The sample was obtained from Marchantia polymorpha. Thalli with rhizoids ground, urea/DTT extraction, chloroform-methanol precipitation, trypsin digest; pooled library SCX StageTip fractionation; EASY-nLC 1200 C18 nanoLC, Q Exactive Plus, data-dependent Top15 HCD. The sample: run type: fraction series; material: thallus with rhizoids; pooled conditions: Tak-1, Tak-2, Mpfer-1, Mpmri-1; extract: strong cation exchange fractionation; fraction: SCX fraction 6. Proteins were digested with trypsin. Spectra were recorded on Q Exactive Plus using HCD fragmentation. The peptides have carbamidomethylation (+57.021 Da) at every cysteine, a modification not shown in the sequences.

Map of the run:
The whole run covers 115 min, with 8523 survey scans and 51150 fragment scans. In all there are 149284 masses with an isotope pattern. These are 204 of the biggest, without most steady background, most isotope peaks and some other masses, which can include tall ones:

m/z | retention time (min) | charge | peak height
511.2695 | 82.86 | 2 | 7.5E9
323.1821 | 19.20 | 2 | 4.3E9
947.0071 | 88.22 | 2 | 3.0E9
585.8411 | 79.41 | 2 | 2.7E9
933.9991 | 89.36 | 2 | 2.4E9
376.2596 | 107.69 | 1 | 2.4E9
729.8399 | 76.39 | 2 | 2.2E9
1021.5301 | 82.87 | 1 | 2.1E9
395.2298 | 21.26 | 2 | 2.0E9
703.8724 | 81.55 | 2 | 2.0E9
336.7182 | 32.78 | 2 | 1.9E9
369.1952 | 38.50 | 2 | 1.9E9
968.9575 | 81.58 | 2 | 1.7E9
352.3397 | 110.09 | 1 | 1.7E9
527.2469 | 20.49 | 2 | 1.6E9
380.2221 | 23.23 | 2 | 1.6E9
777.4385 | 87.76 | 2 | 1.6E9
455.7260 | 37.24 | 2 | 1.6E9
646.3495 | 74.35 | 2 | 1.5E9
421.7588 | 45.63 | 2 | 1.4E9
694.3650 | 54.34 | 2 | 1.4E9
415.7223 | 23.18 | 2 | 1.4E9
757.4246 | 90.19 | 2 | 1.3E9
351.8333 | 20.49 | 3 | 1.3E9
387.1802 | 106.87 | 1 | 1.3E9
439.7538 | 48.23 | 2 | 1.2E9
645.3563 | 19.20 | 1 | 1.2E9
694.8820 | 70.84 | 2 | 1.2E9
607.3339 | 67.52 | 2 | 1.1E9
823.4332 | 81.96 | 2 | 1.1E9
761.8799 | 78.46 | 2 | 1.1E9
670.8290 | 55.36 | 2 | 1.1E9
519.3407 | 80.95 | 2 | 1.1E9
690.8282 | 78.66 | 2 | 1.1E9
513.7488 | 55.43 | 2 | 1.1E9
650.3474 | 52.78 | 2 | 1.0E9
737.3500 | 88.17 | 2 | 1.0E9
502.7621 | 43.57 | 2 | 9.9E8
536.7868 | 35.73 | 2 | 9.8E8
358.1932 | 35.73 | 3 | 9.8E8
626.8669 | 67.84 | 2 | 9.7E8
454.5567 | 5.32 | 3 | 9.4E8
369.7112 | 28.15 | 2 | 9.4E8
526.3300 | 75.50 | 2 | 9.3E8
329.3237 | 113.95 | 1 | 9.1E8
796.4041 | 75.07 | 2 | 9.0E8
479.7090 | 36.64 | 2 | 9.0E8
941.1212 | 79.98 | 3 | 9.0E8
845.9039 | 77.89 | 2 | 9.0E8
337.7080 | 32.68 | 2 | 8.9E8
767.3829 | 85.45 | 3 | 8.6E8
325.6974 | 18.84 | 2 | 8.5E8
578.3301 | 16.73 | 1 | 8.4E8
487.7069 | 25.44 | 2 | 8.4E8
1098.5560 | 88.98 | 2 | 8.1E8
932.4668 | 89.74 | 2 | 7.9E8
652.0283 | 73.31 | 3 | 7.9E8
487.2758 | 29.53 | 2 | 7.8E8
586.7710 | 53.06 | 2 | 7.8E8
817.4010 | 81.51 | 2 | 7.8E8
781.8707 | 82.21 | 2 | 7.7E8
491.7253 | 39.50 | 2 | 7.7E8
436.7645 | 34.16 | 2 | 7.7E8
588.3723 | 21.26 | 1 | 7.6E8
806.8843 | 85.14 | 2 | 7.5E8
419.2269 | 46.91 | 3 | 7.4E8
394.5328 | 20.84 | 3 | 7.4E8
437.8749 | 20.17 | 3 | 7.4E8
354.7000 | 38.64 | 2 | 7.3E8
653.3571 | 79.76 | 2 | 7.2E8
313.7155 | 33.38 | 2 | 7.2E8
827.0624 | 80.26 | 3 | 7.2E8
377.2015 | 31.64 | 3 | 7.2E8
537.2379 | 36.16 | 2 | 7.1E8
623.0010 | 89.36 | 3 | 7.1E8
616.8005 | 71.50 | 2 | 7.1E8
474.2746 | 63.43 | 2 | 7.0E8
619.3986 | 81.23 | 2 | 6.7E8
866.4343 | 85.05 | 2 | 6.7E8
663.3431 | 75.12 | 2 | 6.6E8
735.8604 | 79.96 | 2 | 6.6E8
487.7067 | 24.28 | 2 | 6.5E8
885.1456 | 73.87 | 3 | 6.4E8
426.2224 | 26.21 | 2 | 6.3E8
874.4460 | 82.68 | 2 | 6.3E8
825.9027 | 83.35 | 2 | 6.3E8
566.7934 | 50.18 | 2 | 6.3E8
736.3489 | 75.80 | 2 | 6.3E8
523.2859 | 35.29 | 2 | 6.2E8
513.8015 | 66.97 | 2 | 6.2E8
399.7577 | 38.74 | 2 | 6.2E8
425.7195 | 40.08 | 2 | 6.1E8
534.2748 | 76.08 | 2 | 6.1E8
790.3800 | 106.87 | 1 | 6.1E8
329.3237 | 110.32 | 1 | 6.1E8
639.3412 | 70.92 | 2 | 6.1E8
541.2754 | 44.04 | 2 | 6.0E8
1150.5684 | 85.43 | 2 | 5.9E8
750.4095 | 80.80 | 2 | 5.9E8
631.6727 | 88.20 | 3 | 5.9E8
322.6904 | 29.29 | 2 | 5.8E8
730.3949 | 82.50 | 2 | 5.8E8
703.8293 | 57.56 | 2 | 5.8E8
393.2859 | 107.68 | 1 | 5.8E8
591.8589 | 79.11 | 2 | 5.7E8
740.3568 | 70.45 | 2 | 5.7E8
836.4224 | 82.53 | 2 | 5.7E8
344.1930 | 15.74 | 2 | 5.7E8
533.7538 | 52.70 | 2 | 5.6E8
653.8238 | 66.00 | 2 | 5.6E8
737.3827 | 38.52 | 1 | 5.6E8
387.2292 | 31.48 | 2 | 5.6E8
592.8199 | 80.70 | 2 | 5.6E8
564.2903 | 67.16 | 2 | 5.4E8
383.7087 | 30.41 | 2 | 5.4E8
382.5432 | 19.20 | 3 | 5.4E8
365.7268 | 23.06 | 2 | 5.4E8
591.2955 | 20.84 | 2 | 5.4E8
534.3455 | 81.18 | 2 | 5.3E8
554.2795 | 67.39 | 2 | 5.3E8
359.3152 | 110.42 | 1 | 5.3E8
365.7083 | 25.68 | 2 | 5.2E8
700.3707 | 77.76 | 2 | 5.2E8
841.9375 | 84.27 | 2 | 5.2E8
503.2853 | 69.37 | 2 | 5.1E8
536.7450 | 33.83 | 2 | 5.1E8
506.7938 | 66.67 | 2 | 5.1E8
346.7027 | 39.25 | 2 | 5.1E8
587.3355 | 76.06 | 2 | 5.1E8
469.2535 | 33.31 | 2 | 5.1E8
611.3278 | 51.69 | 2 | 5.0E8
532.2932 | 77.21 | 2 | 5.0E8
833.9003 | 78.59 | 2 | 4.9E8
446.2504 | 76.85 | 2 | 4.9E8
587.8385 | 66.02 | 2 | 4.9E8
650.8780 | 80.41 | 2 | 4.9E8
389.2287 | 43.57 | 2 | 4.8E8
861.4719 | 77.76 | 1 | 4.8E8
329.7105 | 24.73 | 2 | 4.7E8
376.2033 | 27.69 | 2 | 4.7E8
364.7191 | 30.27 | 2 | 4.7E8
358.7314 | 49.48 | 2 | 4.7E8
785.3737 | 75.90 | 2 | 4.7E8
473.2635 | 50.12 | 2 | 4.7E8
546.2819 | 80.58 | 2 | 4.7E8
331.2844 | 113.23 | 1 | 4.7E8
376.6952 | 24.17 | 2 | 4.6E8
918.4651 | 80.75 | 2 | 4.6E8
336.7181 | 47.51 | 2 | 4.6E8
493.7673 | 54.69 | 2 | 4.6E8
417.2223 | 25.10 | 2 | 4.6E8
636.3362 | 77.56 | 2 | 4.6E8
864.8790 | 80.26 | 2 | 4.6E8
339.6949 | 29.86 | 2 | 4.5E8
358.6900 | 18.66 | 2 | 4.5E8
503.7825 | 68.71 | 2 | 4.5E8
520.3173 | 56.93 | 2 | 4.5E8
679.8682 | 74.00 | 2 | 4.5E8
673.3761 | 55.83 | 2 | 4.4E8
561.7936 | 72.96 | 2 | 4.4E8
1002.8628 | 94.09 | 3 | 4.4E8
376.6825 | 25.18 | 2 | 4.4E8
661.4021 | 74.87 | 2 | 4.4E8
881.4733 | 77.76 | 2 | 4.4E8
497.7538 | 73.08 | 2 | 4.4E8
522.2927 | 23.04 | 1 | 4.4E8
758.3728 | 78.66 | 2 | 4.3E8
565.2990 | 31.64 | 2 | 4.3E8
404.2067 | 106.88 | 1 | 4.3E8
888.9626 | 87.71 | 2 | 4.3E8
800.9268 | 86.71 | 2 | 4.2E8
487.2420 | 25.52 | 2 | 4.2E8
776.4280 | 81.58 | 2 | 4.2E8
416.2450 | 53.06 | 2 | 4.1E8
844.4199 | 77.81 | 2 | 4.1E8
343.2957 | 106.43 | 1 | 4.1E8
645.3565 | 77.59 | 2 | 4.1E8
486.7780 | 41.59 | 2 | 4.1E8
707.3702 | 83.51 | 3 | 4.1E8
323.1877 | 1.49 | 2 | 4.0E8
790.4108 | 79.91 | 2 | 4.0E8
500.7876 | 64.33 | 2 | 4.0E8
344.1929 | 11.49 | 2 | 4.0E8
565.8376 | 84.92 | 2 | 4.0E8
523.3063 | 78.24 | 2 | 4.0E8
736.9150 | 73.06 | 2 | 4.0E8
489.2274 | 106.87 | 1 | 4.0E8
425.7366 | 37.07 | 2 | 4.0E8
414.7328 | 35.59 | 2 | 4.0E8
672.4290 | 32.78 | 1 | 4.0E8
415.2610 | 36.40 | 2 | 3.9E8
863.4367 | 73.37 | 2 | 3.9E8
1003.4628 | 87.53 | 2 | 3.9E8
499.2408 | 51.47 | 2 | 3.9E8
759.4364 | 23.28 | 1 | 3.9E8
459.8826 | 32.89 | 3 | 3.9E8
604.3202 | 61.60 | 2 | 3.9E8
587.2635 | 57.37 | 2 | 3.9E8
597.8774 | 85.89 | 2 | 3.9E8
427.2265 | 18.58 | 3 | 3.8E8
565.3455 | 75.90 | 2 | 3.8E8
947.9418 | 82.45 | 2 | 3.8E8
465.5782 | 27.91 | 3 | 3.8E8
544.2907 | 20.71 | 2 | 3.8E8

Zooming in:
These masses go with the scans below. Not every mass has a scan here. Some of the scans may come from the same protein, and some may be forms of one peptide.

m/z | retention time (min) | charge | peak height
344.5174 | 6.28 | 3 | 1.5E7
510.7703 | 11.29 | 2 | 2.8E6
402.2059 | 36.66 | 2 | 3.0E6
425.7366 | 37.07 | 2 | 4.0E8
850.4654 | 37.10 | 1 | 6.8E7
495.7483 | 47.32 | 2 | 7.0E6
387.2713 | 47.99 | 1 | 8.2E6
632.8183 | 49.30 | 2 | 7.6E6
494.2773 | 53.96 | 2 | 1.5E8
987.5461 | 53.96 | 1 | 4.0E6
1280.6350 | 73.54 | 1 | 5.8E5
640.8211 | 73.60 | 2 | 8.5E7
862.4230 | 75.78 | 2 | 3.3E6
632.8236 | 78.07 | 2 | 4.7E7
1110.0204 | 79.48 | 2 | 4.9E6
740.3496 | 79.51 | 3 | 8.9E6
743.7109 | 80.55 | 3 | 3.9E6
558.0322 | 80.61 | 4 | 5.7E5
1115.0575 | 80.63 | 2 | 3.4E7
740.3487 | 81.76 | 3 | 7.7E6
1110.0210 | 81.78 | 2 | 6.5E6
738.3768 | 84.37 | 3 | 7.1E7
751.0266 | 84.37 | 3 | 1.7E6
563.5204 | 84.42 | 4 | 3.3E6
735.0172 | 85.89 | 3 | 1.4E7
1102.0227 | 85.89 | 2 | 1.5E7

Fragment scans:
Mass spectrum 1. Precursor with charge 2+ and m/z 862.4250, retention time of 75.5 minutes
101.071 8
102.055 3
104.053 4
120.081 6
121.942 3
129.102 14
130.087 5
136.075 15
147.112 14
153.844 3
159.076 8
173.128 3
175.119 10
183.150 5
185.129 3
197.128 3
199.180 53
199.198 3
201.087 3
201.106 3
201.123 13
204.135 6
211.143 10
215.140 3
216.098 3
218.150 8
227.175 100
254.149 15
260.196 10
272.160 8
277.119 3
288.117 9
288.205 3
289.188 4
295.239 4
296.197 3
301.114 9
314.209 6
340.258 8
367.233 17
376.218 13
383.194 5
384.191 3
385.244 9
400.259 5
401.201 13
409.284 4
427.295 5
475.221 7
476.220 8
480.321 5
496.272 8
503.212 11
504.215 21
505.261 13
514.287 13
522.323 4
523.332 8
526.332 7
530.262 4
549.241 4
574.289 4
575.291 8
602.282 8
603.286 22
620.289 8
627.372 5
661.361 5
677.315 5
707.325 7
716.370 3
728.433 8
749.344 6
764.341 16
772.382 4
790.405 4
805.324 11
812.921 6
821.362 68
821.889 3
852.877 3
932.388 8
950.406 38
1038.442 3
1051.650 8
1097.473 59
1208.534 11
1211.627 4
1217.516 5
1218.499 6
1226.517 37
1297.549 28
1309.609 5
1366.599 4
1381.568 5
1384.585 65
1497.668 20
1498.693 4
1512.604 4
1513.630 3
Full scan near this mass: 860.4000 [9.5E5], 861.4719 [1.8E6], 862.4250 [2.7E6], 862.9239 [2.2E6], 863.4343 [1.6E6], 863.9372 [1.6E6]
Match: LLISAEFEGGSDESAAK (prob. 99%)
Source protein: Bet v I/Major latex protein domain-containing protein (AXG93_4776s1190, A0A176VUB5)
Labelled peaks:
  102.055 imm(E)
  120.081 imm(F)
  129.102 y1-H2O+
  130.087 y1-NH3+
  147.112 y1+
  159.076 int. SA
  199.180 a2+
  201.087 int. AE
  201.123 y2-NH3+
  218.150 y2+
  227.175 b2+
  272.160 y3-NH3+
  277.119 int. EF
  288.117 int. SAE
  289.188 y3+
  296.197 int. LIS-H2O
  314.209 int. LIS
  340.258 b3+
  376.218 y4+
  385.244 int. LISA
  401.201 int. ISAE
  409.284 b4-H2O+
  427.295 b4+
  480.321 b5-H2O+
  505.261 y5+
  549.241 y11++
  602.282 y6-H2O+
  620.289 y6+
  627.372 b6+
  707.325 y7+
  749.344 y15++
  764.341 y8+
  821.362 y9+
  932.388 y10-H2O+
  950.406 y10+
  1097.473 y11+
  1226.517 y12+
  1297.549 y13+
  1384.585 y14+
  1497.668 y15+

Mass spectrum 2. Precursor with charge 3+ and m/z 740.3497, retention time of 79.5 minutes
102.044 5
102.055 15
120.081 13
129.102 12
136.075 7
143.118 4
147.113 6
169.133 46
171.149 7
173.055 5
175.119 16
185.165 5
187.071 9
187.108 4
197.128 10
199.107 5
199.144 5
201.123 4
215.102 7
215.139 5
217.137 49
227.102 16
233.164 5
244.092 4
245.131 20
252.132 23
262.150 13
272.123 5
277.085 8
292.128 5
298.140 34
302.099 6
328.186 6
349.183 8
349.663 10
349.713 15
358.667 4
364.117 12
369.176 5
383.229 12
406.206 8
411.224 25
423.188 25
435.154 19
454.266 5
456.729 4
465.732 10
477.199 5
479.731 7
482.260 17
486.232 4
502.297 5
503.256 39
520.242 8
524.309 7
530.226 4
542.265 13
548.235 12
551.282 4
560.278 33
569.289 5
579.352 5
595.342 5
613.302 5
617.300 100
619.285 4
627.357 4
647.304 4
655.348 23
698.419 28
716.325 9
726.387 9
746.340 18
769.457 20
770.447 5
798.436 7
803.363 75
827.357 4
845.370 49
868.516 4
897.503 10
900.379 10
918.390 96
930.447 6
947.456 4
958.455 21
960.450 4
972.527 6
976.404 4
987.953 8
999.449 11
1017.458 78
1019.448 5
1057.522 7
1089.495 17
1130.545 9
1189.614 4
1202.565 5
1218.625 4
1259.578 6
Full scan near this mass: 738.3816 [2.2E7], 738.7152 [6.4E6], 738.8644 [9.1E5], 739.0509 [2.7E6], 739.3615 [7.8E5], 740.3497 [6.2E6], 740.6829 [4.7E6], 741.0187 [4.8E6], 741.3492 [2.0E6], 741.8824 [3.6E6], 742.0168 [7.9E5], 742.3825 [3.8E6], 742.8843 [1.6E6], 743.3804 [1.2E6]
Match: LMPEAIASM[Oxidation]EIVDGEGGPGSSR (prob. 99%)
Source protein: Bet v I/Major latex protein domain-containing protein (AXG93_4776s1190, A0A176VUB5)
Labelled peaks:
  102.055 imm(E)
  173.055 int. DG
  175.119 y1+
  187.071 int. GE
  187.108 int. VD-CO
  199.107 int. PE-CO
  215.102 int. VD
  217.137 a2+
  227.102 int. PE
  244.092 int. GEG
  245.131 b2+
  252.132 y5++
  262.150 y2+
  272.123 int. VDG
  277.085 int. M[Oxidation]E
  298.140 int. PEA
  302.099 int. DGE
  328.186 int. IVD
  349.183 y3+
  364.117 int. SM[Oxidation]E
  406.206 y4+
  411.224 int. PEAI
  435.154 int. ASM[Oxidation]E
  477.199 int. SM[Oxidation]EI
  482.260 int. PEAIA
  486.232 y5-NH3+
  503.256 y5+
  542.265 b5+
  560.278 y6+
  569.289 int. PEAIAS
  617.300 y7+
  627.357 a6+
  655.348 b6+
  726.387 b7+
  746.340 y8+
  803.363 y9+
  900.379 y10-H2O+
  918.390 y10+
  960.450 b9+
  987.953 y20++
  999.449 y11-H2O+
  1017.458 y11+
  1089.495 b10+
  1130.545 y12+
  1259.578 y13+

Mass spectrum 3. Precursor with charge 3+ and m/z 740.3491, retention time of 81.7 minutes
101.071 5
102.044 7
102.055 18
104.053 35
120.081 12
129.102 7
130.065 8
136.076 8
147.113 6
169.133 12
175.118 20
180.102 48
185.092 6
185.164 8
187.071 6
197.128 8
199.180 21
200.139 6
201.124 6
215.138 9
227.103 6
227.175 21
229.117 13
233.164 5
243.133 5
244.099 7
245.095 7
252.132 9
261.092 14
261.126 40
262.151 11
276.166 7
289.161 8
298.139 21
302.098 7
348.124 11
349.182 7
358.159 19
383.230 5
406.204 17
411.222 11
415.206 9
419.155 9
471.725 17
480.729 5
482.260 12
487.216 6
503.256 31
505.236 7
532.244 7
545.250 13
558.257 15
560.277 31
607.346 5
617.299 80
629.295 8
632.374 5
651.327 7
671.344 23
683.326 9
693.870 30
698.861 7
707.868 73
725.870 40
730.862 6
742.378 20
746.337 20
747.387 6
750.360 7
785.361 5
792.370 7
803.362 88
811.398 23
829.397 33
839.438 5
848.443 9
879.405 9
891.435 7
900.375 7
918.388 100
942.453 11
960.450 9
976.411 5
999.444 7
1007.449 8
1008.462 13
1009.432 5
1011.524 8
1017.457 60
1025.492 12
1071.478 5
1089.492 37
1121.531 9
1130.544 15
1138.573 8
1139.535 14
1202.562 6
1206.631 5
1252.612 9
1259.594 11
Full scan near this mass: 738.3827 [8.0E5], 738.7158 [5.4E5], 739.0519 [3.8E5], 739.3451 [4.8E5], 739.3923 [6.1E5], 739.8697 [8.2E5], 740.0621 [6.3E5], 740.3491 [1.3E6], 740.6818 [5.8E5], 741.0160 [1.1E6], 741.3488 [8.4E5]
Same precursor as scan 2, but 2 min later. A modification may sit on another residue here, which would move the fragments between the two sites. Shared peaks include scan 2's y5++, y6+, y7+, y8+, y9+, y10+, y11+ and y12+.
Match: LM[Oxidation]PEAIASMEIVDGEGGPGSSR (prob. 99%)
Source protein: Bet v I/Major latex protein domain-containing protein (AXG93_4776s1190, A0A176VUB5)
Labelled peaks:
  102.055 imm(E)
  104.053 imm(M)
  175.118 y1+
  187.071 int. GE
  197.128 b2-CH4SO+
  215.138 int. EI-CO
  227.103 int. PE
  243.133 int. EI
  245.095 int. M[Oxidation]P
  252.132 y5++
  261.092 int. ME
  261.126 b2+
  262.151 y2+
  298.139 int. PEA
  302.098 int. DGE
  348.124 int. SME
  349.182 y3+
  406.204 y4+
  411.222 int. PEAI
  419.155 int. ASME
  482.260 int. PEAIA
  487.216 b4+
  503.256 y5+
  558.257 b5+
  560.277 y6+
  607.346 b6-CH4SO+
  617.299 y7+
  671.344 b6+
  742.378 b7+
  746.337 y8+
  803.362 y9+
  811.398 b8-H2O+
  900.375 y10-H2O+
  918.388 y10+
  960.450 b9+
  999.444 y11-H2O+
  1017.457 y11+
  1025.492 b10-CH4SO+
  1071.478 b10-H2O+
  1089.492 b10+
  1130.544 y12+
  1138.573 b11-CH4SO+

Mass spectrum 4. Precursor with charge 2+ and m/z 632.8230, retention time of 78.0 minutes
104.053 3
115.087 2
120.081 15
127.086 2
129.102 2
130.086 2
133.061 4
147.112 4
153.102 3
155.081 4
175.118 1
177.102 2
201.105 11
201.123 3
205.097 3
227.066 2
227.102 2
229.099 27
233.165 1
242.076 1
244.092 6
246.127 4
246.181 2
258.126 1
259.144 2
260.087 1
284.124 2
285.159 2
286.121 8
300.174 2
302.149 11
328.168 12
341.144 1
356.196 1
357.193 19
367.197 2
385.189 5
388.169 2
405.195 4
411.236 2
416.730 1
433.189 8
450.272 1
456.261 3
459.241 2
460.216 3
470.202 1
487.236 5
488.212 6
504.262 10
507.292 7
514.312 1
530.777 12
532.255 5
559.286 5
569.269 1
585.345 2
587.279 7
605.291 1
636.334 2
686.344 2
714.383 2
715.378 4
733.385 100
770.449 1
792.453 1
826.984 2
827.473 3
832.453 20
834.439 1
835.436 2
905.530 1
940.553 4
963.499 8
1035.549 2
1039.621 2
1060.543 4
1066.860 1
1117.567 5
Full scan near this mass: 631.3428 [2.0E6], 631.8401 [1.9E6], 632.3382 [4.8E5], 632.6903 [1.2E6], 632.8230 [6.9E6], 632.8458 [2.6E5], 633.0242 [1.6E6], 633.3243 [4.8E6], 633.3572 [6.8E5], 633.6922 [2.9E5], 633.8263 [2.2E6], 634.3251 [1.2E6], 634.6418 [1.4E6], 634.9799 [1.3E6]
Match: FGPMVPEGGFVK (prob. 99%)
Source protein: Bet v I/Major latex protein domain-containing protein (AXG93_4776s1190, A0A176VUB5)
Labelled peaks:
  104.053 imm(M)
  120.081 imm(F)
  127.086 int. GP-CO
  129.102 y1-H2O+
  130.086 y1-NH3+
  147.112 y1+
  155.081 int. GP
  177.102 a2+
  201.105 int. PM-CO
  205.097 b2+
  227.102 int. PE
  229.099 int. PM
  246.181 y2+
  284.124 int. PEG
  286.121 int. GPM
  302.149 b3+
  328.168 int. PMV
  341.144 int. PEGG
  367.197 y7++
  385.189 int. GPMV
  405.195 a4+
  416.730 y8++
  433.189 b4+
  450.272 y4+
  488.212 int. PEGGF
  504.262 a5+
  507.292 y5+
  530.777 y10++
  532.255 b5+
  559.286 y11++
  587.279 int. PEGGFV
  636.334 y6+
  715.378 y7-H2O+
  733.385 y7+
  832.453 y8+
  963.499 y9+
  1060.543 y10+
  1117.567 y11+
Probably co-isolated: DQLGTTQLVLIEAPNKR [z=3] - y1+ 175.118, b2+ 244.092, y5+ 585.345, y6+ 714.383, y7+ 827.473, y8+ 940.553, y9+ 1039.621

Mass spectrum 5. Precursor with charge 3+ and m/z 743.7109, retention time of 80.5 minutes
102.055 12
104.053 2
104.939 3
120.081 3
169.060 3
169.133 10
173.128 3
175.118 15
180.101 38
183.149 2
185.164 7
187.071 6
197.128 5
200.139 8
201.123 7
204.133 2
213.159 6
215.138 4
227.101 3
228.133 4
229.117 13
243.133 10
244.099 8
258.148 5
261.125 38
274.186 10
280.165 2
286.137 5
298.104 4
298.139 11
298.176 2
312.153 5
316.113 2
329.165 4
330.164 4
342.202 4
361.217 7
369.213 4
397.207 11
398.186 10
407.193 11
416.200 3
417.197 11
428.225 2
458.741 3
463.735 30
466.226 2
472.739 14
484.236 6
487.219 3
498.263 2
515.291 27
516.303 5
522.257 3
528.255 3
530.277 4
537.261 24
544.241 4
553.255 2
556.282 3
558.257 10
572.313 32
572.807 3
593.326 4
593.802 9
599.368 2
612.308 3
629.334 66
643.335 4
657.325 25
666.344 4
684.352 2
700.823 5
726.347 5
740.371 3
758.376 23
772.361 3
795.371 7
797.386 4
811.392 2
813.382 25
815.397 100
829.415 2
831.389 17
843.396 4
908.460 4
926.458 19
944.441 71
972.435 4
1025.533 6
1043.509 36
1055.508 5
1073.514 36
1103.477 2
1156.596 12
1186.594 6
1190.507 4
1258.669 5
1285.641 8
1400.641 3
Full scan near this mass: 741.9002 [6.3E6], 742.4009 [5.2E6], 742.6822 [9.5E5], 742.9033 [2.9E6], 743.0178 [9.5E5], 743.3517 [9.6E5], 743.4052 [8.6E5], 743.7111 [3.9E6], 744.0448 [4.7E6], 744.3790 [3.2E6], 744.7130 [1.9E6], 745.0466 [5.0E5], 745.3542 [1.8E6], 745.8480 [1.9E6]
Match: IM[Oxidation]PEAVSSIEIVEGEGGPGSVR (prob. 99%)
Source protein: a variant or close relative of Bet v I/Major latex protein domain-containing protein (AXG93_4776s1190, A0A176VUB5)
Labelled peaks:
  102.055 imm(E)
  104.053 imm(M)
  169.060 int. EG-H2O
  173.128 int. SI-CO
  175.118 y1+
  185.164 int. IV-CO
  187.071 int. EG
  201.123 int. SI
  213.159 int. IV
  215.138 int. IE-CO
  227.101 int. PE
  229.117 int. VE
  243.133 int. IE
  258.148 y5++
  261.125 b2+
  274.186 y2+
  286.137 int. VEG
  298.104 int. EGE-H2O
  298.139 int. PEA
  316.113 int. EGE
  330.164 int. SIE
  342.202 int. EIV
  361.217 y3+
  397.207 int. PEAV
  417.197 int. SSIE
  484.236 int. PEAVS
  487.219 b4+
  498.263 y5-NH3+
  515.291 y5+
  522.257 y11++
  558.257 b5+
  572.313 y6+
  593.326 b6-CH4SO+
  612.308 y7-NH3+
  629.334 y7+
  657.325 b6+
  726.347 b7-H2O+
  740.371 y8-H2O+
  758.376 y8+
  797.386 y9-H2O+
  813.382 b8-H2O+
  815.397 y9+
  831.389 b8+
  926.458 b9-H2O+
  944.441 y10+
  1043.509 y11+
  1055.508 b10-H2O+
  1073.514 b10+
  1156.596 y12+
  1186.594 b11+
  1285.641 y13+
Probably co-isolated: PVDMLSVSPLSMEANTESHGK [z=3] - b2+ 197.128, y2+ 204.133, b3+ 312.153, y4+ 428.225, b5+ 556.282, b8+ 829.415, y8+ 843.396, y9+ 972.435, y10+ 1103.477, y11+ 1190.507, y13+ 1400.641

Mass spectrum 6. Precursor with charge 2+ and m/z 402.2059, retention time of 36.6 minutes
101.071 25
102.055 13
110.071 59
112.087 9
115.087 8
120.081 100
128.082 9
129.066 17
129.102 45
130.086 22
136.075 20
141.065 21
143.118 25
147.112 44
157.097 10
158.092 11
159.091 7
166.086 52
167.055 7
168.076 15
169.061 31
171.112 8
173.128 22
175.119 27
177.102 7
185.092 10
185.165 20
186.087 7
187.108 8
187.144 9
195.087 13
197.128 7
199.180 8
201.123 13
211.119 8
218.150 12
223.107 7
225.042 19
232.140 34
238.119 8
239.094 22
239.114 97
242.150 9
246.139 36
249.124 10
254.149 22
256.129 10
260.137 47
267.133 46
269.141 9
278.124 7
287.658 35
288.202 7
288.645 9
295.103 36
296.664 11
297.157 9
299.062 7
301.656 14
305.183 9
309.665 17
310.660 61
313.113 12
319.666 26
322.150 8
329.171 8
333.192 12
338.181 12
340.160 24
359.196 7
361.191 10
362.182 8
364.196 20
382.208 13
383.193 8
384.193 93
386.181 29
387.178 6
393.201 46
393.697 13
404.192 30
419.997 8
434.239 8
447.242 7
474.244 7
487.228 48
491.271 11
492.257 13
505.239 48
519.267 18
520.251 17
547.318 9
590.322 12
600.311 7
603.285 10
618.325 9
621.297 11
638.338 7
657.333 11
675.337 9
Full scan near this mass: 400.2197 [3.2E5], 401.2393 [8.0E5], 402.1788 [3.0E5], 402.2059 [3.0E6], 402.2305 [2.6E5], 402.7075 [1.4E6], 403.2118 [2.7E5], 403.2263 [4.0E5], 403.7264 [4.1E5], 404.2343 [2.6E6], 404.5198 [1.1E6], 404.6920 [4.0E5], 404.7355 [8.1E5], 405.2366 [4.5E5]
Match: QGLTHTF (prob. 99%)
Source protein: Bet v I/Major latex protein domain-containing protein (AXG93_4776s1190, A0A176VUB5)
Labelled peaks:
  101.071 a1+
  110.071 imm(H)
  120.081 imm(F)
  143.118 int. GL-CO
  158.092 a2+
  166.086 y1+
  168.076 b2-H2O+
  169.061 b2-NH3+
  171.112 int. GL
  186.087 b2+
  211.119 int. TH-CO
  239.114 int. TH
  249.124 y2-H2O+
  260.137 b5-H2O++
  267.133 y2+
  269.141 b5++
  309.665 y5++
  310.660 b6-H2O++
  319.666 b6++
  322.150 int. THT-H2O
  329.171 y6-H2O++
  338.181 y6++
  340.160 int. THT
  382.208 b4-H2O+
  383.193 b4-NH3+
  386.181 y3-H2O+
  393.201 prec-H2O++
  393.697 prec-NH3++
  404.192 y3+
  487.228 y4-H2O+
  505.239 y4+
  519.267 b5-H2O+
  520.251 b5-NH3+
  600.311 y5-H2O+
  618.325 y5+
  621.297 b6-NH3+
  657.333 y6-H2O+
  675.337 y6+

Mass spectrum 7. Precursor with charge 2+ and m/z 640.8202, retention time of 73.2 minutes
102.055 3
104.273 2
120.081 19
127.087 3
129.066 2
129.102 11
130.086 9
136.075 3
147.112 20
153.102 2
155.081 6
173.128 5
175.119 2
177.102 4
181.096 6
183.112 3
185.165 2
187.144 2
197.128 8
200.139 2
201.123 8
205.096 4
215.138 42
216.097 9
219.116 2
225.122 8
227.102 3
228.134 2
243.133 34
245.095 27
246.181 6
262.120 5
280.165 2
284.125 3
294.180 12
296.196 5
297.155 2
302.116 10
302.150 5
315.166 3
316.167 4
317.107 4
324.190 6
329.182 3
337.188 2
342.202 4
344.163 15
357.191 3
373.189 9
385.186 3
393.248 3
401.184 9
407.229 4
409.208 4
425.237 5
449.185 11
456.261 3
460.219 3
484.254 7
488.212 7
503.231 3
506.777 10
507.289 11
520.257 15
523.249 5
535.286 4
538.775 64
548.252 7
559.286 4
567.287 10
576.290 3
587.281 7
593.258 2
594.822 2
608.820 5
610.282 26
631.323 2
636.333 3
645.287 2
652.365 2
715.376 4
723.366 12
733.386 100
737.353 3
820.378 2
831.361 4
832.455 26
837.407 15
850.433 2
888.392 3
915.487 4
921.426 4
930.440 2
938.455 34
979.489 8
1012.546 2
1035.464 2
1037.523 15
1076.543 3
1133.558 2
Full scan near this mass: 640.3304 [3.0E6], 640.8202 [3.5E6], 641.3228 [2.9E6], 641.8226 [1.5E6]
Against scan 4, this peptide measures about 15.99 Da heavier. The peaks in common include scan 4's b2+, b3+, y1+, y2+, y5+, y6+, y7+ and y8+. Moved by the same mass, divided by the ion's charge: scan 4's b4+ to 449.185, b5+ to 548.252, y9+ to 979.489, y10+ to 1076.543, y10++ to 538.775.
Match: FGPM[Oxidation]VPEGGFVK (prob. 99%)
Source protein: Bet v I/Major latex protein domain-containing protein (AXG93_4776s1190, A0A176VUB5)
Labelled peaks:
  102.055 imm(E)
  120.081 imm(F)
  129.102 y1-H2O+
  130.086 y1-NH3+
  147.112 y1+
  177.102 a2+
  205.096 b2+
  246.181 y2+
  262.120 int. GGF
  284.125 int. PEG
  302.116 int. GPM[Oxidation]
  302.150 b3+
  344.163 int. PM[Oxidation]V
  385.186 b4-CH4SO+
  393.248 y3+
  401.184 int. GPM[Oxidation]V
  449.185 b4+
  484.254 b5-CH4SO+
  488.212 int. PEGGF
  506.777 y10-CH4SO++
  507.289 y5+
  520.257 a5+
  535.286 y11-CH4SO++
  538.775 y10++
  548.252 b5+
  567.287 y11++
  587.281 int. PEGGFV
  608.820 prec-CH4SO++
  636.333 y6+
  715.376 y7-H2O+
  733.386 y7+
  831.361 b8+
  832.455 y8+
  888.392 b9+
  915.487 y9-CH4SO+
  979.489 y9+
  1012.546 y10-CH4SO+
  1035.464 b10+
  1076.543 y10+
  1133.558 y11+
Probably co-isolated: ELVTNISNDFK [z=2] - b2+ 243.133, y2+ 294.180, b3+ 342.202, y3+ 409.208, y4+ 523.249, y5+ 610.282, y6+ 723.366, y7+ 837.407, y8+ 938.455, y9+ 1037.523

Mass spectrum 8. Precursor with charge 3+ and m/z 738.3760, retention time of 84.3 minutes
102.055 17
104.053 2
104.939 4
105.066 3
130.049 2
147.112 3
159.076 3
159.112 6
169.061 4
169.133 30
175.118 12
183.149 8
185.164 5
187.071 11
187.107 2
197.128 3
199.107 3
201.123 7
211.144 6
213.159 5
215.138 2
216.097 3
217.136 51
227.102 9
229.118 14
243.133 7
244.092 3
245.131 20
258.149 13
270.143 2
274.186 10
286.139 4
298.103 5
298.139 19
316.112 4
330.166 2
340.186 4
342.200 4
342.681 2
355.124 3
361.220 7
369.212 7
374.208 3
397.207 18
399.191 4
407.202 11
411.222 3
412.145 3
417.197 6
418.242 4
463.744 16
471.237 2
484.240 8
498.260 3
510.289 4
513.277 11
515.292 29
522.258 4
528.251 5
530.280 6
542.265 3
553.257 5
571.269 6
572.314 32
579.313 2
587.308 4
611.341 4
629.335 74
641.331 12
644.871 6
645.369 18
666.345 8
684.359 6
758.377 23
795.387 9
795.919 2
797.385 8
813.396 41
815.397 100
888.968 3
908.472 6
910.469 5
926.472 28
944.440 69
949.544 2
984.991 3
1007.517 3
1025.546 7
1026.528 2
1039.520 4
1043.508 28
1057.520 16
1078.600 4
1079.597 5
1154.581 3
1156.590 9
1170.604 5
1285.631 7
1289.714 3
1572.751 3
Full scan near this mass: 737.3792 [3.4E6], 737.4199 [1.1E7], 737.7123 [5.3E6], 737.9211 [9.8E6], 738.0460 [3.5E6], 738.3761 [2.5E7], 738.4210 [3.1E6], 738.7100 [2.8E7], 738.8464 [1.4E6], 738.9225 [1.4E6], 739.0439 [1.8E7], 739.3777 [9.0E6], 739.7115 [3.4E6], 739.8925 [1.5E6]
Against scan 5, this peptide measures about 16.00 Da lighter. Recurring here: scan 5's y6+, y7+, y8+, y10+, y11+, y11++, y12+ and y13+. Shifted by that mass: that scan's b5+ to 542.265, b6+ to 641.331, b8+ to 815.397, b10+ to 1057.520, b11+ to 1170.604.
Match: IMPEAVSSIEIVEGEGGPGSVR (prob. 99%)
Source protein: a variant or close relative of Bet v I/Major latex protein domain-containing protein (AXG93_4776s1190, A0A176VUB5)
Labelled peaks:
  102.055 imm(E)
  104.053 imm(M)
  159.076 int. EG-CO
  159.112 int. VS-CO
  169.061 int. EG-H2O
  175.118 y1+
  185.164 int. IV-CO
  187.071 int. EG
  187.107 int. VS
  199.107 int. PE-CO
  201.123 int. SI
  213.159 int. IV
  215.138 int. IE-CO
  217.136 a2+
  227.102 int. PE
  229.118 int. VE
  243.133 int. IE
  244.092 int. GEG
  245.131 b2+
  258.149 y5++
  274.186 y2+
  286.139 int. VEG
  298.103 int. EGE-H2O
  298.139 int. PEA
  316.112 int. EGE
  330.166 int. SIE
  342.200 int. EIV
  361.220 y3+
  397.207 int. PEAV
  417.197 int. SSIE
  418.242 y4+
  484.240 int. PEAVS
  498.260 y5-NH3+
  515.292 y5+
  522.258 y11++
  542.265 b5+
  571.269 int. PEAVSS
  572.314 y6+
  629.335 y7+
  641.331 b6+
  758.377 y8+
  797.385 b8-H2O+
  815.397 b8+
  910.469 b9-H2O+
  944.440 y10+
  984.991 y20++
  1043.508 y11+
  1057.520 b10+
  1156.590 y12+
  1170.604 b11+
  1285.631 y13+

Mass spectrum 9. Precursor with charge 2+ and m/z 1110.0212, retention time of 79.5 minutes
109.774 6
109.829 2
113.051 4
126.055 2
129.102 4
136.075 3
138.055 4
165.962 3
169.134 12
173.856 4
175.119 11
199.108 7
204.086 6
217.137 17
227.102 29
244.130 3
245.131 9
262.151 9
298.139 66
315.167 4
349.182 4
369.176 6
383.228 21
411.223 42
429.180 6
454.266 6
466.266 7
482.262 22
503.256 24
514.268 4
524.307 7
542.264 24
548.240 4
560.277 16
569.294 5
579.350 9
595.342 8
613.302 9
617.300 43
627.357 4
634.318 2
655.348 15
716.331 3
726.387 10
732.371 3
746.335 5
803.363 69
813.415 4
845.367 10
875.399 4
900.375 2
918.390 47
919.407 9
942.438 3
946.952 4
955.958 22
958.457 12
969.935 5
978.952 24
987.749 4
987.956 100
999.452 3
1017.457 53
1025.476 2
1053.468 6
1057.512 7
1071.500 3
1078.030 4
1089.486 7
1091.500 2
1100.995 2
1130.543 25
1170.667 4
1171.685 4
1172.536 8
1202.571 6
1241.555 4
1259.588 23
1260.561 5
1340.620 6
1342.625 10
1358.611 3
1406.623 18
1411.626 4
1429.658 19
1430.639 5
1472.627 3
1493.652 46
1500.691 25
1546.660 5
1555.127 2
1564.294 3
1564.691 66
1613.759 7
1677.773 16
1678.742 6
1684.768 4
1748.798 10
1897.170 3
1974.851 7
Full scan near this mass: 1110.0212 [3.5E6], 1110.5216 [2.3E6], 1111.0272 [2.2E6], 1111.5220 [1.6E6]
Same neutral mass as scan 2, in a different charge state and at about the same time. Recurring here: scan 2's y7+, y8+, y9+, y10+, y11+, y12+, y13+ and y20++.
Match: LMPEAIASM[Oxidation]EIVDGEGGPGSSR (prob. 99%)
Source protein: Bet v I/Major latex protein domain-containing protein (AXG93_4776s1190, A0A176VUB5)
Labelled peaks:
  175.119 y1+
  199.108 int. PE-CO
  217.137 a2+
  227.102 int. PE
  245.131 b2+
  262.151 y2+
  298.139 int. PEA
  349.182 y3+
  411.223 int. PEAI
  429.180 int. MPEA
  482.262 int. PEAIA
  503.256 y5+
  514.268 a5+
  542.264 b5+
  560.277 y6+
  569.294 int. PEAIAS
  617.300 y7+
  627.357 a6+
  655.348 b6+
  726.387 b7+
  746.335 y8+
  803.363 y9+
  813.415 b8+
  900.375 y10-H2O+
  918.390 y10+
  942.438 b9-H2O+
  955.958 y20-CH4SO++
  978.952 y20-H2O++
  987.956 y20++
  999.452 y11-H2O+
  1017.457 y11+
  1053.468 y21++
  1089.486 b10+
  1130.543 y12+
  1202.571 b11+
  1259.588 y13+
  1342.625 y14-CH4SO+
  1406.623 y14+
  1429.658 y15-CH4SO+
  1493.652 y15+
  1500.691 y16-CH4SO+
  1564.691 y16+
  1677.773 y17+
  1748.798 y18+

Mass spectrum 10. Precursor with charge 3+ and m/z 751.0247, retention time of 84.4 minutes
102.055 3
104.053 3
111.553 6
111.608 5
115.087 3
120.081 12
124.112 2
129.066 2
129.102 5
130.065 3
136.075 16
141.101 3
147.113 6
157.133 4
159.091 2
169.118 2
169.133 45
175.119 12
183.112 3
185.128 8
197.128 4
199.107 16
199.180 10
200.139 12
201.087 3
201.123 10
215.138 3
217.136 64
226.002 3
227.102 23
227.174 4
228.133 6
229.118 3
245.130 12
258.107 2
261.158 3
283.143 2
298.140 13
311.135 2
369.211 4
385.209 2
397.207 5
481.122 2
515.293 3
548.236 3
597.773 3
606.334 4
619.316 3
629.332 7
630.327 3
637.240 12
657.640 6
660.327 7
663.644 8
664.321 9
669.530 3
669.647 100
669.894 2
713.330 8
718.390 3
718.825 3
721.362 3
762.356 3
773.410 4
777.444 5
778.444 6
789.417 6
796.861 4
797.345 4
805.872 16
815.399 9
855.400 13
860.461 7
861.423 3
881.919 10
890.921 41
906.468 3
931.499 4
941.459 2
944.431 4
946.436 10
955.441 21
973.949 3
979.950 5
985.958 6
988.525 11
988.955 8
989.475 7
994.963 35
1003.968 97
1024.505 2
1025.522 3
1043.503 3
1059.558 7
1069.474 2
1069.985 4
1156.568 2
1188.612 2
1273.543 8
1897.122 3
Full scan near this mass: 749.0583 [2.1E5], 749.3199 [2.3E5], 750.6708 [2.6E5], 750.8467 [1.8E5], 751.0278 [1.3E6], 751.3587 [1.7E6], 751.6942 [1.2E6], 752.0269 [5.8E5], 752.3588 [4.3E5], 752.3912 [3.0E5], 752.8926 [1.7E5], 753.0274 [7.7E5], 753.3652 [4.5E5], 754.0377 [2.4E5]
Relative to scan 8, the neutral mass is about 37.95 Da heavier. Recurring here: that scan's b2+, b8+, y1+, y5+, y7+, y10+ and y11+. Shifted by that mass, divided by the ion's charge: that scan's y20++ to 1003.968.
Match: IMPEAVSSIEIVEGEGGPGSVR plus a calcium ion in place of two protons (+37.947 Da), site not determined (prob. 90%)
Source protein: a variant or close relative of Bet v I/Major latex protein domain-containing protein (AXG93_4776s1190, A0A176VUB5)
Labelled peaks:
  102.055 imm(E)
  104.053 imm(M)
  175.119 y1+
  183.112 int. SI-H2O
  199.107 int. PE-CO
  201.087 int. EA
  201.123 int. SI
  217.136 a2+
  227.102 int. PE
  229.118 int. VE
  245.130 b2+
  298.140 int. PEA
  397.207 int. PEAV
  515.293 y5+
  629.332 y7+
  669.647 y20+++
  713.330 y21+++
  718.825 y14++
  762.356 y15++
  796.861 y16-H2O++
  797.345 y16-NH3++
  805.872 y16++
  815.399 b8+
  855.400 y17++
  881.919 y18-H2O++
  890.921 y18++
  944.431 y10+
  946.436 y19-H2O++
  955.441 y19++
  994.963 y20-H2O++
  1003.968 y20++
  1043.503 y11+
  1069.474 y21++
  1069.985 y21++ isotope

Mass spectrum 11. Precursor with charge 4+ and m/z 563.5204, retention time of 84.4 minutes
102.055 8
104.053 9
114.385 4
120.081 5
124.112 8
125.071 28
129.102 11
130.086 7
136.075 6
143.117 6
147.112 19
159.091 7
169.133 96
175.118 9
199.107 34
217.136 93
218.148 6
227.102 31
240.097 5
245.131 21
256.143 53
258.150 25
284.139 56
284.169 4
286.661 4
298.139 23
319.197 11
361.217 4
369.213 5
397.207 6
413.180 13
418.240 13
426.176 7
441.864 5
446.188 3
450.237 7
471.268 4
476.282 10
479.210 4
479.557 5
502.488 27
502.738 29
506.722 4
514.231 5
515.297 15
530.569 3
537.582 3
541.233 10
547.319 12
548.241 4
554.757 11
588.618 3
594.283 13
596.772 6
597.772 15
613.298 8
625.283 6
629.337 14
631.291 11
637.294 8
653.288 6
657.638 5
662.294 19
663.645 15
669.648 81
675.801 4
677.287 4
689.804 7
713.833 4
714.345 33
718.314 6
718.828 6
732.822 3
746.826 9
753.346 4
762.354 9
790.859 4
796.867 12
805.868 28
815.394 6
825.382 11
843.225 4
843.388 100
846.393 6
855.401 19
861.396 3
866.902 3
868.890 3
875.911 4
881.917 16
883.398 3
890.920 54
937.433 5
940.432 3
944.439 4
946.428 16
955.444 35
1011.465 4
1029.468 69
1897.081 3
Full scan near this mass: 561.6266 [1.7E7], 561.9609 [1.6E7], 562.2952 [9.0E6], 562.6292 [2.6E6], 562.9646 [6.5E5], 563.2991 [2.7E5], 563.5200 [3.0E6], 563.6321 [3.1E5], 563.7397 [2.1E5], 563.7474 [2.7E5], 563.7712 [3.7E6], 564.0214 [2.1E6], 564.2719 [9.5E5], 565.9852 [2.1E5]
The same neutral mass as scan 10, in a different charge state and at about the same time. A modification may sit on another residue here, which would move the fragments between the two sites. The peaks in common include scan 10's y1+, y5+, y7+, y15++, y16++, y17++, y18++ and y19++.
Match: IMPEAVSSIEIVEGEGGPGSVR plus a calcium ion in place of two protons (+37.947 Da), site not determined (prob. 90%)
Source protein: a variant or close relative of Bet v I/Major latex protein domain-containing protein (AXG93_4776s1190, A0A176VUB5)
Labelled peaks:
  102.055 imm(E)
  104.053 imm(M)
  175.118 y1+
  217.136 a2+
  245.131 b2+
  258.150 y5++
  286.661 y6++
  298.139 int. PEA
  361.217 y3+
  397.207 int. PEAV
  418.240 y4+
  502.488 y20++++
  502.738 y20++++ isotope
  515.297 y5+
  541.233 y11++
  597.772 y12++
  629.337 y7+
  653.288 y13-H2O++
  662.294 y13++
  753.346 y15-H2O++
  762.354 y15++
  796.867 y16-H2O++
  805.868 y16++
  815.394 b8+
  846.393 y17-H2O++
  855.401 y17++
  881.917 y18-H2O++
  890.920 y18++
  946.428 y19-H2O++
  955.444 y19++

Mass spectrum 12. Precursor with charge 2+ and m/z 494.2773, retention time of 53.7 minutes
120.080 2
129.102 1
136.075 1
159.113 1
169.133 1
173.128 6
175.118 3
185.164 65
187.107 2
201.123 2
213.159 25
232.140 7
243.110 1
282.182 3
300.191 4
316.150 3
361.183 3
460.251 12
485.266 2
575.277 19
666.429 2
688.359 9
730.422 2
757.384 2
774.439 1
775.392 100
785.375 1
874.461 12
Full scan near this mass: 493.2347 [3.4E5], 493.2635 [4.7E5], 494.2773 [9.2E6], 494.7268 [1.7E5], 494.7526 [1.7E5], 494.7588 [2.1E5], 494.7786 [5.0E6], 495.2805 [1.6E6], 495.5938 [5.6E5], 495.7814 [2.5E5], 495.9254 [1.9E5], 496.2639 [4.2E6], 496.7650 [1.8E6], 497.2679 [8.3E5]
Match: IVSLDVEGR (prob. 99%)
Source protein: Bet v I/Major latex protein domain-containing protein (AXG93_4776s1190, A0A176VUB5)
Labelled peaks:
  159.113 int. VS-CO
  173.128 int. SL-CO
  175.118 y1+
  185.164 a2+
  187.107 int. VS
  201.123 int. SL
  213.159 b2+
  232.140 y2+
  282.182 b3-H2O+
  300.191 b3+
  316.150 int. SLD
  361.183 y3+
  460.251 y4+
  485.266 prec-H2O++
  575.277 y5+
  688.359 y6+
  757.384 y7-H2O+
  775.392 y7+
  874.461 y8+

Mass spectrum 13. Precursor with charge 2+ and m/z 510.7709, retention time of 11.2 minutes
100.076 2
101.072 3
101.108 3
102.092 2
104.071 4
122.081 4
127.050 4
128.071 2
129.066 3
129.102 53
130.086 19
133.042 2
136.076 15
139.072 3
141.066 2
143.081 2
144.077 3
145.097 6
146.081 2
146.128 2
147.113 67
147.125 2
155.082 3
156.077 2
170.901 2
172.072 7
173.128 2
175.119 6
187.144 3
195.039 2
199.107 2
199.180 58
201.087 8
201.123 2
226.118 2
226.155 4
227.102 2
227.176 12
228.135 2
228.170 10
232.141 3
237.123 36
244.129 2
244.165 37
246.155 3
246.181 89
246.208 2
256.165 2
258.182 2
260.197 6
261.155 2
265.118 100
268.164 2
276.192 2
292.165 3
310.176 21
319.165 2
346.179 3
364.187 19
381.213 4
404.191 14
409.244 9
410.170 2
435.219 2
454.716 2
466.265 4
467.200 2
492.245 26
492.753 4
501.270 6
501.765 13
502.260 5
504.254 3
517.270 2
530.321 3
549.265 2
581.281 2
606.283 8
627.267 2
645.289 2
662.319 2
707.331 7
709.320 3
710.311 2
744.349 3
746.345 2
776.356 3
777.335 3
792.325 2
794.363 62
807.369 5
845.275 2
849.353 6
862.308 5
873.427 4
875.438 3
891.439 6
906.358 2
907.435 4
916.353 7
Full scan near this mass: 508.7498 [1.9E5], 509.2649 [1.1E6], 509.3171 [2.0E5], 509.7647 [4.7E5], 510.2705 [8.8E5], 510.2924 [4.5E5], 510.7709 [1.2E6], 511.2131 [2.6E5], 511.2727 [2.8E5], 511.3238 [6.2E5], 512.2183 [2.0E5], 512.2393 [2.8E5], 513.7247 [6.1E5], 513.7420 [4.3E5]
Match: LISTGNNSSK (prob. 99%)
Source protein: a variant or close relative of Bet v I/Major latex protein domain-containing protein (AXG93_4776s1190, A0A176VUB5)
Labelled peaks:
  101.108 imm(K)
  129.102 y1-H2O+
  130.086 y1-NH3+
  147.113 y1+
  199.180 a2+
  227.176 b2+
  435.219 y4+
  501.765 prec-H2O++
  502.260 prec-NH3++
  549.265 y5+
  606.283 y6+
  707.331 y7+
  776.356 y8-H2O+
  777.335 y8-NH3+
  794.363 y8+

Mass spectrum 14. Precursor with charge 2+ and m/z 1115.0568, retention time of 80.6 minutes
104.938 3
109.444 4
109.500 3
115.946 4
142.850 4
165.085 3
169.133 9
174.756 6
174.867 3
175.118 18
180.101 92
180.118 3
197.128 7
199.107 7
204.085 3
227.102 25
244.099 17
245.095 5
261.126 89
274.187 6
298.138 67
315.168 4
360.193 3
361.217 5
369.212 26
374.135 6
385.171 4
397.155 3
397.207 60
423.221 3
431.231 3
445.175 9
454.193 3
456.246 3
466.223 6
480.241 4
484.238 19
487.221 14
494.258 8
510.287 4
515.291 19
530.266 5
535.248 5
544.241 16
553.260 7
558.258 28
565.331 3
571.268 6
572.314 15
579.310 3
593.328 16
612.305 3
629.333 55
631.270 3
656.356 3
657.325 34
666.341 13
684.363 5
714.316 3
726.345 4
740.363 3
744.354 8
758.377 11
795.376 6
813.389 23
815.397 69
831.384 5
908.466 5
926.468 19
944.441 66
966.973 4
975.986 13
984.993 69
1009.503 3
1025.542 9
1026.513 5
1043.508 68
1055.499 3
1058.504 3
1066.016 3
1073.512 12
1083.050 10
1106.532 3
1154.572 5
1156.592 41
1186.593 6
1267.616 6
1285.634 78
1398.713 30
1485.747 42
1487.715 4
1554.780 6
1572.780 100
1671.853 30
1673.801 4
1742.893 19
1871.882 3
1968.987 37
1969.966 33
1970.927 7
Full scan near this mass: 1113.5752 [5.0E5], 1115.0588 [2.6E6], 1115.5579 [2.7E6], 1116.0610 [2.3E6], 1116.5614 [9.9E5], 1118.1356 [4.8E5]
Same neutral mass as scan 5, at another charge and at about the same time. The peaks in common include that scan's y6+, y7+, y8+, y9+, y10+, y11+, y12+ and y13+.
Match: IM[Oxidation]PEAVSSIEIVEGEGGPGSVR (prob. 99%)
Source protein: a variant or close relative of Bet v I/Major latex protein domain-containing protein (AXG93_4776s1190, A0A176VUB5)
Labelled peaks:
  175.118 y1+
  197.128 b2-CH4SO+
  199.107 int. PE-CO
  227.102 int. PE
  245.095 int. M[Oxidation]P
  261.126 b2+
  274.187 y2+
  298.138 int. PEA
  361.217 y3+
  374.135 int. M[Oxidation]PE
  397.207 int. PEAV
  423.221 b4-CH4SO+
  445.175 int. M[Oxidation]PEA
  484.238 int. PEAVS
  487.221 b4+
  494.258 b5-CH4SO+
  515.291 y5+
  530.266 a5+
  558.258 b5+
  571.268 int. PEAVSS
  572.314 y6+
  593.328 b6-CH4SO+
  612.305 y7-NH3+
  629.333 y7+
  657.325 b6+
  726.345 b7-H2O+
  740.363 y8-H2O+
  744.354 b7+
  758.377 y8+
  815.397 y9+
  831.384 b8+
  926.468 b9-H2O+
  944.441 y10+
  975.986 y20-H2O++
  984.993 y20++
  1026.513 y21-CH4SO++
  1043.508 y11+
  1055.499 b10-H2O+
  1058.504 y21++
  1073.512 b10+
  1083.050 prec-CH4SO++
  1106.532 prec-NH3++
  1156.592 y12+
  1186.593 b11+
  1267.616 y13-H2O+
  1285.634 y13+
  1398.713 y14+
  1485.747 y15+
  1554.780 y16-H2O+
  1572.780 y16+
  1671.853 y17+
  1742.893 y18+
  1968.987 y20+

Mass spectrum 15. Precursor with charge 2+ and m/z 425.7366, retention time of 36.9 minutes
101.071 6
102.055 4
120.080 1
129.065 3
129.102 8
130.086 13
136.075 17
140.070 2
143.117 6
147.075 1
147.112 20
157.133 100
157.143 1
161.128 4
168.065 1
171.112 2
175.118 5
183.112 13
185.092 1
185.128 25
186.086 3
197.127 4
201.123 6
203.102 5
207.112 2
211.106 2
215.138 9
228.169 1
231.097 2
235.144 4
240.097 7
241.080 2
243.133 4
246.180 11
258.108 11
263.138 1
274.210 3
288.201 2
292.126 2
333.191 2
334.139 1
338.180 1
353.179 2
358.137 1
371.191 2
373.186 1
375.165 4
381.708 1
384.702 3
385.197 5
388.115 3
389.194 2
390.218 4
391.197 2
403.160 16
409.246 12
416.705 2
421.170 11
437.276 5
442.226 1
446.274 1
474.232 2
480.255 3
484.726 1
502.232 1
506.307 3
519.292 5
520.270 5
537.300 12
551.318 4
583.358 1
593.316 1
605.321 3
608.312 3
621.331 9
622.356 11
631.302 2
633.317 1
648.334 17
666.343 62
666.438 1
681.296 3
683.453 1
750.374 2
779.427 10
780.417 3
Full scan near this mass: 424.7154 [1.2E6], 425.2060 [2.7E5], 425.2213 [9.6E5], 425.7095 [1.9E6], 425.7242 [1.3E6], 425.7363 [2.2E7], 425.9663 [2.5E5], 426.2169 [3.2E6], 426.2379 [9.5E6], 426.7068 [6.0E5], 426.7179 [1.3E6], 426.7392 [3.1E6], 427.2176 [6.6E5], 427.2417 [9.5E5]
Match: ALEQYVK (prob. 99%)
Source protein: Bet v I/Major latex protein domain-containing protein (AXG93_4776s1190, A0A176VUB5)
Labelled peaks:
  101.071 imm(Q)
  102.055 imm(E)
  129.102 y1-H2O+
  130.086 y1-NH3+
  136.075 imm(Y)
  147.112 y1+
  157.133 a2+
  185.128 b2+
  215.138 int. LE-CO
  228.169 y2-H2O+
  235.144 int. YV-CO
  240.097 int. EQ-H2O
  243.133 int. LE
  246.180 y2+
  258.108 int. EQ
  263.138 int. YV
  292.126 int. QY
  353.179 int. LEQ-H2O
  371.191 int. LEQ
  381.708 y6-NH3++
  390.218 y6++
  391.197 int. QYV
  403.160 int. EQY-H2O
  409.246 y3+
  421.170 int. EQY
  442.226 b4+
  519.292 y4-H2O+
  520.270 y4-NH3+
  537.300 y4+
  648.334 y5-H2O+
  666.343 y5+
  779.427 y6+

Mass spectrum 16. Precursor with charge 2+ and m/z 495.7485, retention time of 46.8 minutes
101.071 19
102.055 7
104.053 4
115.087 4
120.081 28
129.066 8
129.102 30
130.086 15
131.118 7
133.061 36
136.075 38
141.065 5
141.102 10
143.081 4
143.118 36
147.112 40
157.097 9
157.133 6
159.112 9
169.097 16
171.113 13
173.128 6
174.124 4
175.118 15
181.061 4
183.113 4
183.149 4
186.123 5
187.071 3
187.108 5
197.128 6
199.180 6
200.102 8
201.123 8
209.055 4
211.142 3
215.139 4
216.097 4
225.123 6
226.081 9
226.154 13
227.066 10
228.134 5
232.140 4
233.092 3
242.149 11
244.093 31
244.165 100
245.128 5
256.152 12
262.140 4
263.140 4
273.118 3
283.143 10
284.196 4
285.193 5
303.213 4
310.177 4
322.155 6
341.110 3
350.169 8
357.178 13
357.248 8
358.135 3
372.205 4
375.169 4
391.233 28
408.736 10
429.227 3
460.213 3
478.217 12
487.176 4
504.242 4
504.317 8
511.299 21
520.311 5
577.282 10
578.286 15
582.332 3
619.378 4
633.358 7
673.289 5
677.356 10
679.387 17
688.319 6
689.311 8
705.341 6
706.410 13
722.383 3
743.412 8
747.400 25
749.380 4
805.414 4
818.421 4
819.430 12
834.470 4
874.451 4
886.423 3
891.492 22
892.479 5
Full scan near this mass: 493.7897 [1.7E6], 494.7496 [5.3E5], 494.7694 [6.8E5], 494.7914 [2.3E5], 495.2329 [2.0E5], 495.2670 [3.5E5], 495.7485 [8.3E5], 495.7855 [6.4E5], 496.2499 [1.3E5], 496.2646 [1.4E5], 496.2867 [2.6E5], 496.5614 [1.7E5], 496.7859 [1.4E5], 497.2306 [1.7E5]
Match: DQNEIFPK (prob. 99%)
Source protein: a variant or close relative of Bet v I/Major latex protein domain-containing protein (AXG93_4776s1190, A0A176VUB5)
Labelled peaks:
  101.071 imm(Q)
  102.055 imm(E)
  120.081 imm(F)
  129.102 y1-H2O+
  130.086 y1-NH3+
  147.112 y1+
  216.097 a2+
  226.081 b2-H2O+
  226.154 y2-H2O+
  227.066 b2-NH3+
  244.093 b2+
  244.165 y2+
  341.110 b3-NH3+
  357.178 int. NEI
  358.135 b3+
  391.233 y3+
  429.227 y7-H2O++
  487.176 b4+
  504.242 int. NEIF
  504.317 y4+
  633.358 y5+
  747.400 y6+
Probably co-isolated: VGQSVYLPK [z=2] - b2+ 157.097, y3+ 357.248, y4+ 520.311, y5+ 619.378, y6+ 706.410, y7+ 834.470, y8+ 891.492

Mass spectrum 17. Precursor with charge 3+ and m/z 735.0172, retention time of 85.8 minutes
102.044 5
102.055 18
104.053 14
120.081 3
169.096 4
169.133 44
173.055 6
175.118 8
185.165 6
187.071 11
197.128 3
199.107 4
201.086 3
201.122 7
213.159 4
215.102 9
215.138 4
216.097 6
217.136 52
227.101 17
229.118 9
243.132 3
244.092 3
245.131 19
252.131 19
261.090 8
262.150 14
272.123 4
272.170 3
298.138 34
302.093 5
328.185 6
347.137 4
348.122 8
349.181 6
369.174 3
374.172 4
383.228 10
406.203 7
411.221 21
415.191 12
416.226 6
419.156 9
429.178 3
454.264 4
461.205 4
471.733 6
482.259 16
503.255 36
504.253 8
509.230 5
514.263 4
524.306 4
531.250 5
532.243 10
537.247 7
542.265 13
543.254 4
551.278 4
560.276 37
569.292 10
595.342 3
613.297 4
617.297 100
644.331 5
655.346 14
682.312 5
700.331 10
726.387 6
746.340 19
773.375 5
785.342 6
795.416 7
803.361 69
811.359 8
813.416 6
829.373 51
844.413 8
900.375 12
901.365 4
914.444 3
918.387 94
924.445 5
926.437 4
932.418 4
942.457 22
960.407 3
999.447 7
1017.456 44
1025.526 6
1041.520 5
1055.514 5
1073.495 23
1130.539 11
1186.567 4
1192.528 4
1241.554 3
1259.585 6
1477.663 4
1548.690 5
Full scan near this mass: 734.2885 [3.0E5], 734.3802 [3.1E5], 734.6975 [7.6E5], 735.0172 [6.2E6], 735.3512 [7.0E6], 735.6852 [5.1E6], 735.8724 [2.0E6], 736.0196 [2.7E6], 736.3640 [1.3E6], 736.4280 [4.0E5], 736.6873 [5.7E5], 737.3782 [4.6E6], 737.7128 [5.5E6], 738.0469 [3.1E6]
Relative to scan 3, this peptide measures about 16.00 Da lighter. Recurring here: scan 3's y5++, y6+, y7+, y8+, y9+, y10+, y11+ and y12+. Shifted by that mass: scan 3's b2+ to 245.131, b5+ to 542.265, b6+ to 655.346, b7+ to 726.387, b10+ to 1073.495.
Match: LMPEAIASMEIVDGEGGPGSSR (prob. 99%)
Source protein: Bet v I/Major latex protein domain-containing protein (AXG93_4776s1190, A0A176VUB5)
Labelled peaks:
  102.055 imm(E)
  104.053 imm(M)
  173.055 int. DG
  175.118 y1+
  185.165 int. IV-CO
  187.071 int. GE
  199.107 int. PE-CO
  201.086 int. EA
  213.159 int. IV
  215.102 int. VD
  215.138 int. EI-CO
  217.136 a2+
  227.101 int. PE
  243.132 int. EI
  244.092 int. GEG
  245.131 b2+
  252.131 y5++
  261.090 int. ME
  262.150 y2+
  272.123 int. VDG
  298.138 int. PEA
  328.185 int. IVD
  348.122 int. SME
  349.181 y3+
  374.172 int. MEI
  406.203 y4+
  411.221 int. PEAI
  419.156 int. ASME
  429.178 int. MPEA
  461.205 int. SMEI
  482.259 int. PEAIA
  503.255 y5+
  509.230 y11++
  542.265 b5+
  543.254 y6-NH3+
  560.276 y6+
  569.292 int. PEAIAS
  617.297 y7+
  655.346 b6+
  726.387 b7+
  746.340 y8+
  803.361 y9+
  813.416 b8+
  900.375 y10-H2O+
  901.365 y10-NH3+
  918.387 y10+
  926.437 b9-H2O+
  999.447 y11-H2O+
  1017.456 y11+
  1073.495 b10+
  1130.539 y12+
  1259.585 y13+
  1477.663 y15+
  1548.690 y16+

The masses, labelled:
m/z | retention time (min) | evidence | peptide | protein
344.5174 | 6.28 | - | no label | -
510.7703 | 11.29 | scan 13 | LISTGNNSSK | a variant or close relative of Bet v I/Major latex protein domain-containing protein (A0A176VUB5)
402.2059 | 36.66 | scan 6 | QGLTHTF | Bet v I/Major latex protein domain-containing protein (A0A176VUB5)
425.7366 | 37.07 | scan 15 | ALEQYVK | Bet v I/Major latex protein domain-containing protein (A0A176VUB5)
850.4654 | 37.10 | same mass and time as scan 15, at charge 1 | ALEQYVK | Bet v I/Major latex protein domain-containing protein (A0A176VUB5)
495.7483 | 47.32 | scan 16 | DQNEIFPK | a variant or close relative of Bet v I/Major latex protein domain-containing protein (A0A176VUB5)
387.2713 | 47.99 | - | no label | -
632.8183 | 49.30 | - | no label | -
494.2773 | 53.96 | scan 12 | IVSLDVEGR | Bet v I/Major latex protein domain-containing protein (A0A176VUB5)
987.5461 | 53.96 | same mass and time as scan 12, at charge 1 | IVSLDVEGR | Bet v I/Major latex protein domain-containing protein (A0A176VUB5)
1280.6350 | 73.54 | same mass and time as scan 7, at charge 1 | FGPM[Oxidation]VPEGGFVK | Bet v I/Major latex protein domain-containing protein (A0A176VUB5)
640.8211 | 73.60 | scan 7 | FGPM[Oxidation]VPEGGFVK | Bet v I/Major latex protein domain-containing protein (A0A176VUB5)
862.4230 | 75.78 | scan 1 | LLISAEFEGGSDESAAK | Bet v I/Major latex protein domain-containing protein (A0A176VUB5)
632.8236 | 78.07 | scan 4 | FGPMVPEGGFVK | Bet v I/Major latex protein domain-containing protein (A0A176VUB5)
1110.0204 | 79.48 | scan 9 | LMPEAIASM[Oxidation]EIVDGEGGPGSSR | Bet v I/Major latex protein domain-containing protein (A0A176VUB5)
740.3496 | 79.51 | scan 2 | LMPEAIASM[Oxidation]EIVDGEGGPGSSR | Bet v I/Major latex protein domain-containing protein (A0A176VUB5)
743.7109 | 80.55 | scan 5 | IM[Oxidation]PEAVSSIEIVEGEGGPGSVR | a variant or close relative of Bet v I/Major latex protein domain-containing protein (A0A176VUB5)
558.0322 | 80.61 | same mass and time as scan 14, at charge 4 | IM[Oxidation]PEAVSSIEIVEGEGGPGSVR | a variant or close relative of Bet v I/Major latex protein domain-containing protein (A0A176VUB5)
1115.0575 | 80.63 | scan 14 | IM[Oxidation]PEAVSSIEIVEGEGGPGSVR | a variant or close relative of Bet v I/Major latex protein domain-containing protein (A0A176VUB5)
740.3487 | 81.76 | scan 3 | LM[Oxidation]PEAIASMEIVDGEGGPGSSR | Bet v I/Major latex protein domain-containing protein (A0A176VUB5)
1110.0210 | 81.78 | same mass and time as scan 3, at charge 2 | LM[Oxidation]PEAIASMEIVDGEGGPGSSR | Bet v I/Major latex protein domain-containing protein (A0A176VUB5)
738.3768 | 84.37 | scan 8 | IMPEAVSSIEIVEGEGGPGSVR | a variant or close relative of Bet v I/Major latex protein domain-containing protein (A0A176VUB5)
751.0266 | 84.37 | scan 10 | IMPEAVSSIEIVEGEGGPGSVR and a calcium ion in place of two protons (+37.947 Da), position not fixed by the fragments | a variant or close relative of Bet v I/Major latex protein domain-containing protein (A0A176VUB5)
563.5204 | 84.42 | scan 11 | IMPEAVSSIEIVEGEGGPGSVR + a calcium ion in place of two protons (+37.947 Da) (site open) | a variant or close relative of Bet v I/Major latex protein domain-containing protein (A0A176VUB5)
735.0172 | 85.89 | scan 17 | LMPEAIASMEIVDGEGGPGSSR | Bet v I/Major latex protein domain-containing protein (A0A176VUB5)
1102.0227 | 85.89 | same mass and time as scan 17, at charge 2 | LMPEAIASMEIVDGEGGPGSSR | Bet v I/Major latex protein domain-containing protein (A0A176VUB5)

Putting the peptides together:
- Scans 1, 2, 3, 4, 5, 6, 7, 8, 9, 10, 11, 12, 13, 14, 15, 16 and 17: 9 peptides of Bet v I/Major latex protein domain-containing protein (AXG93_4776s1190, A0A176VUB5) or of its close relatives.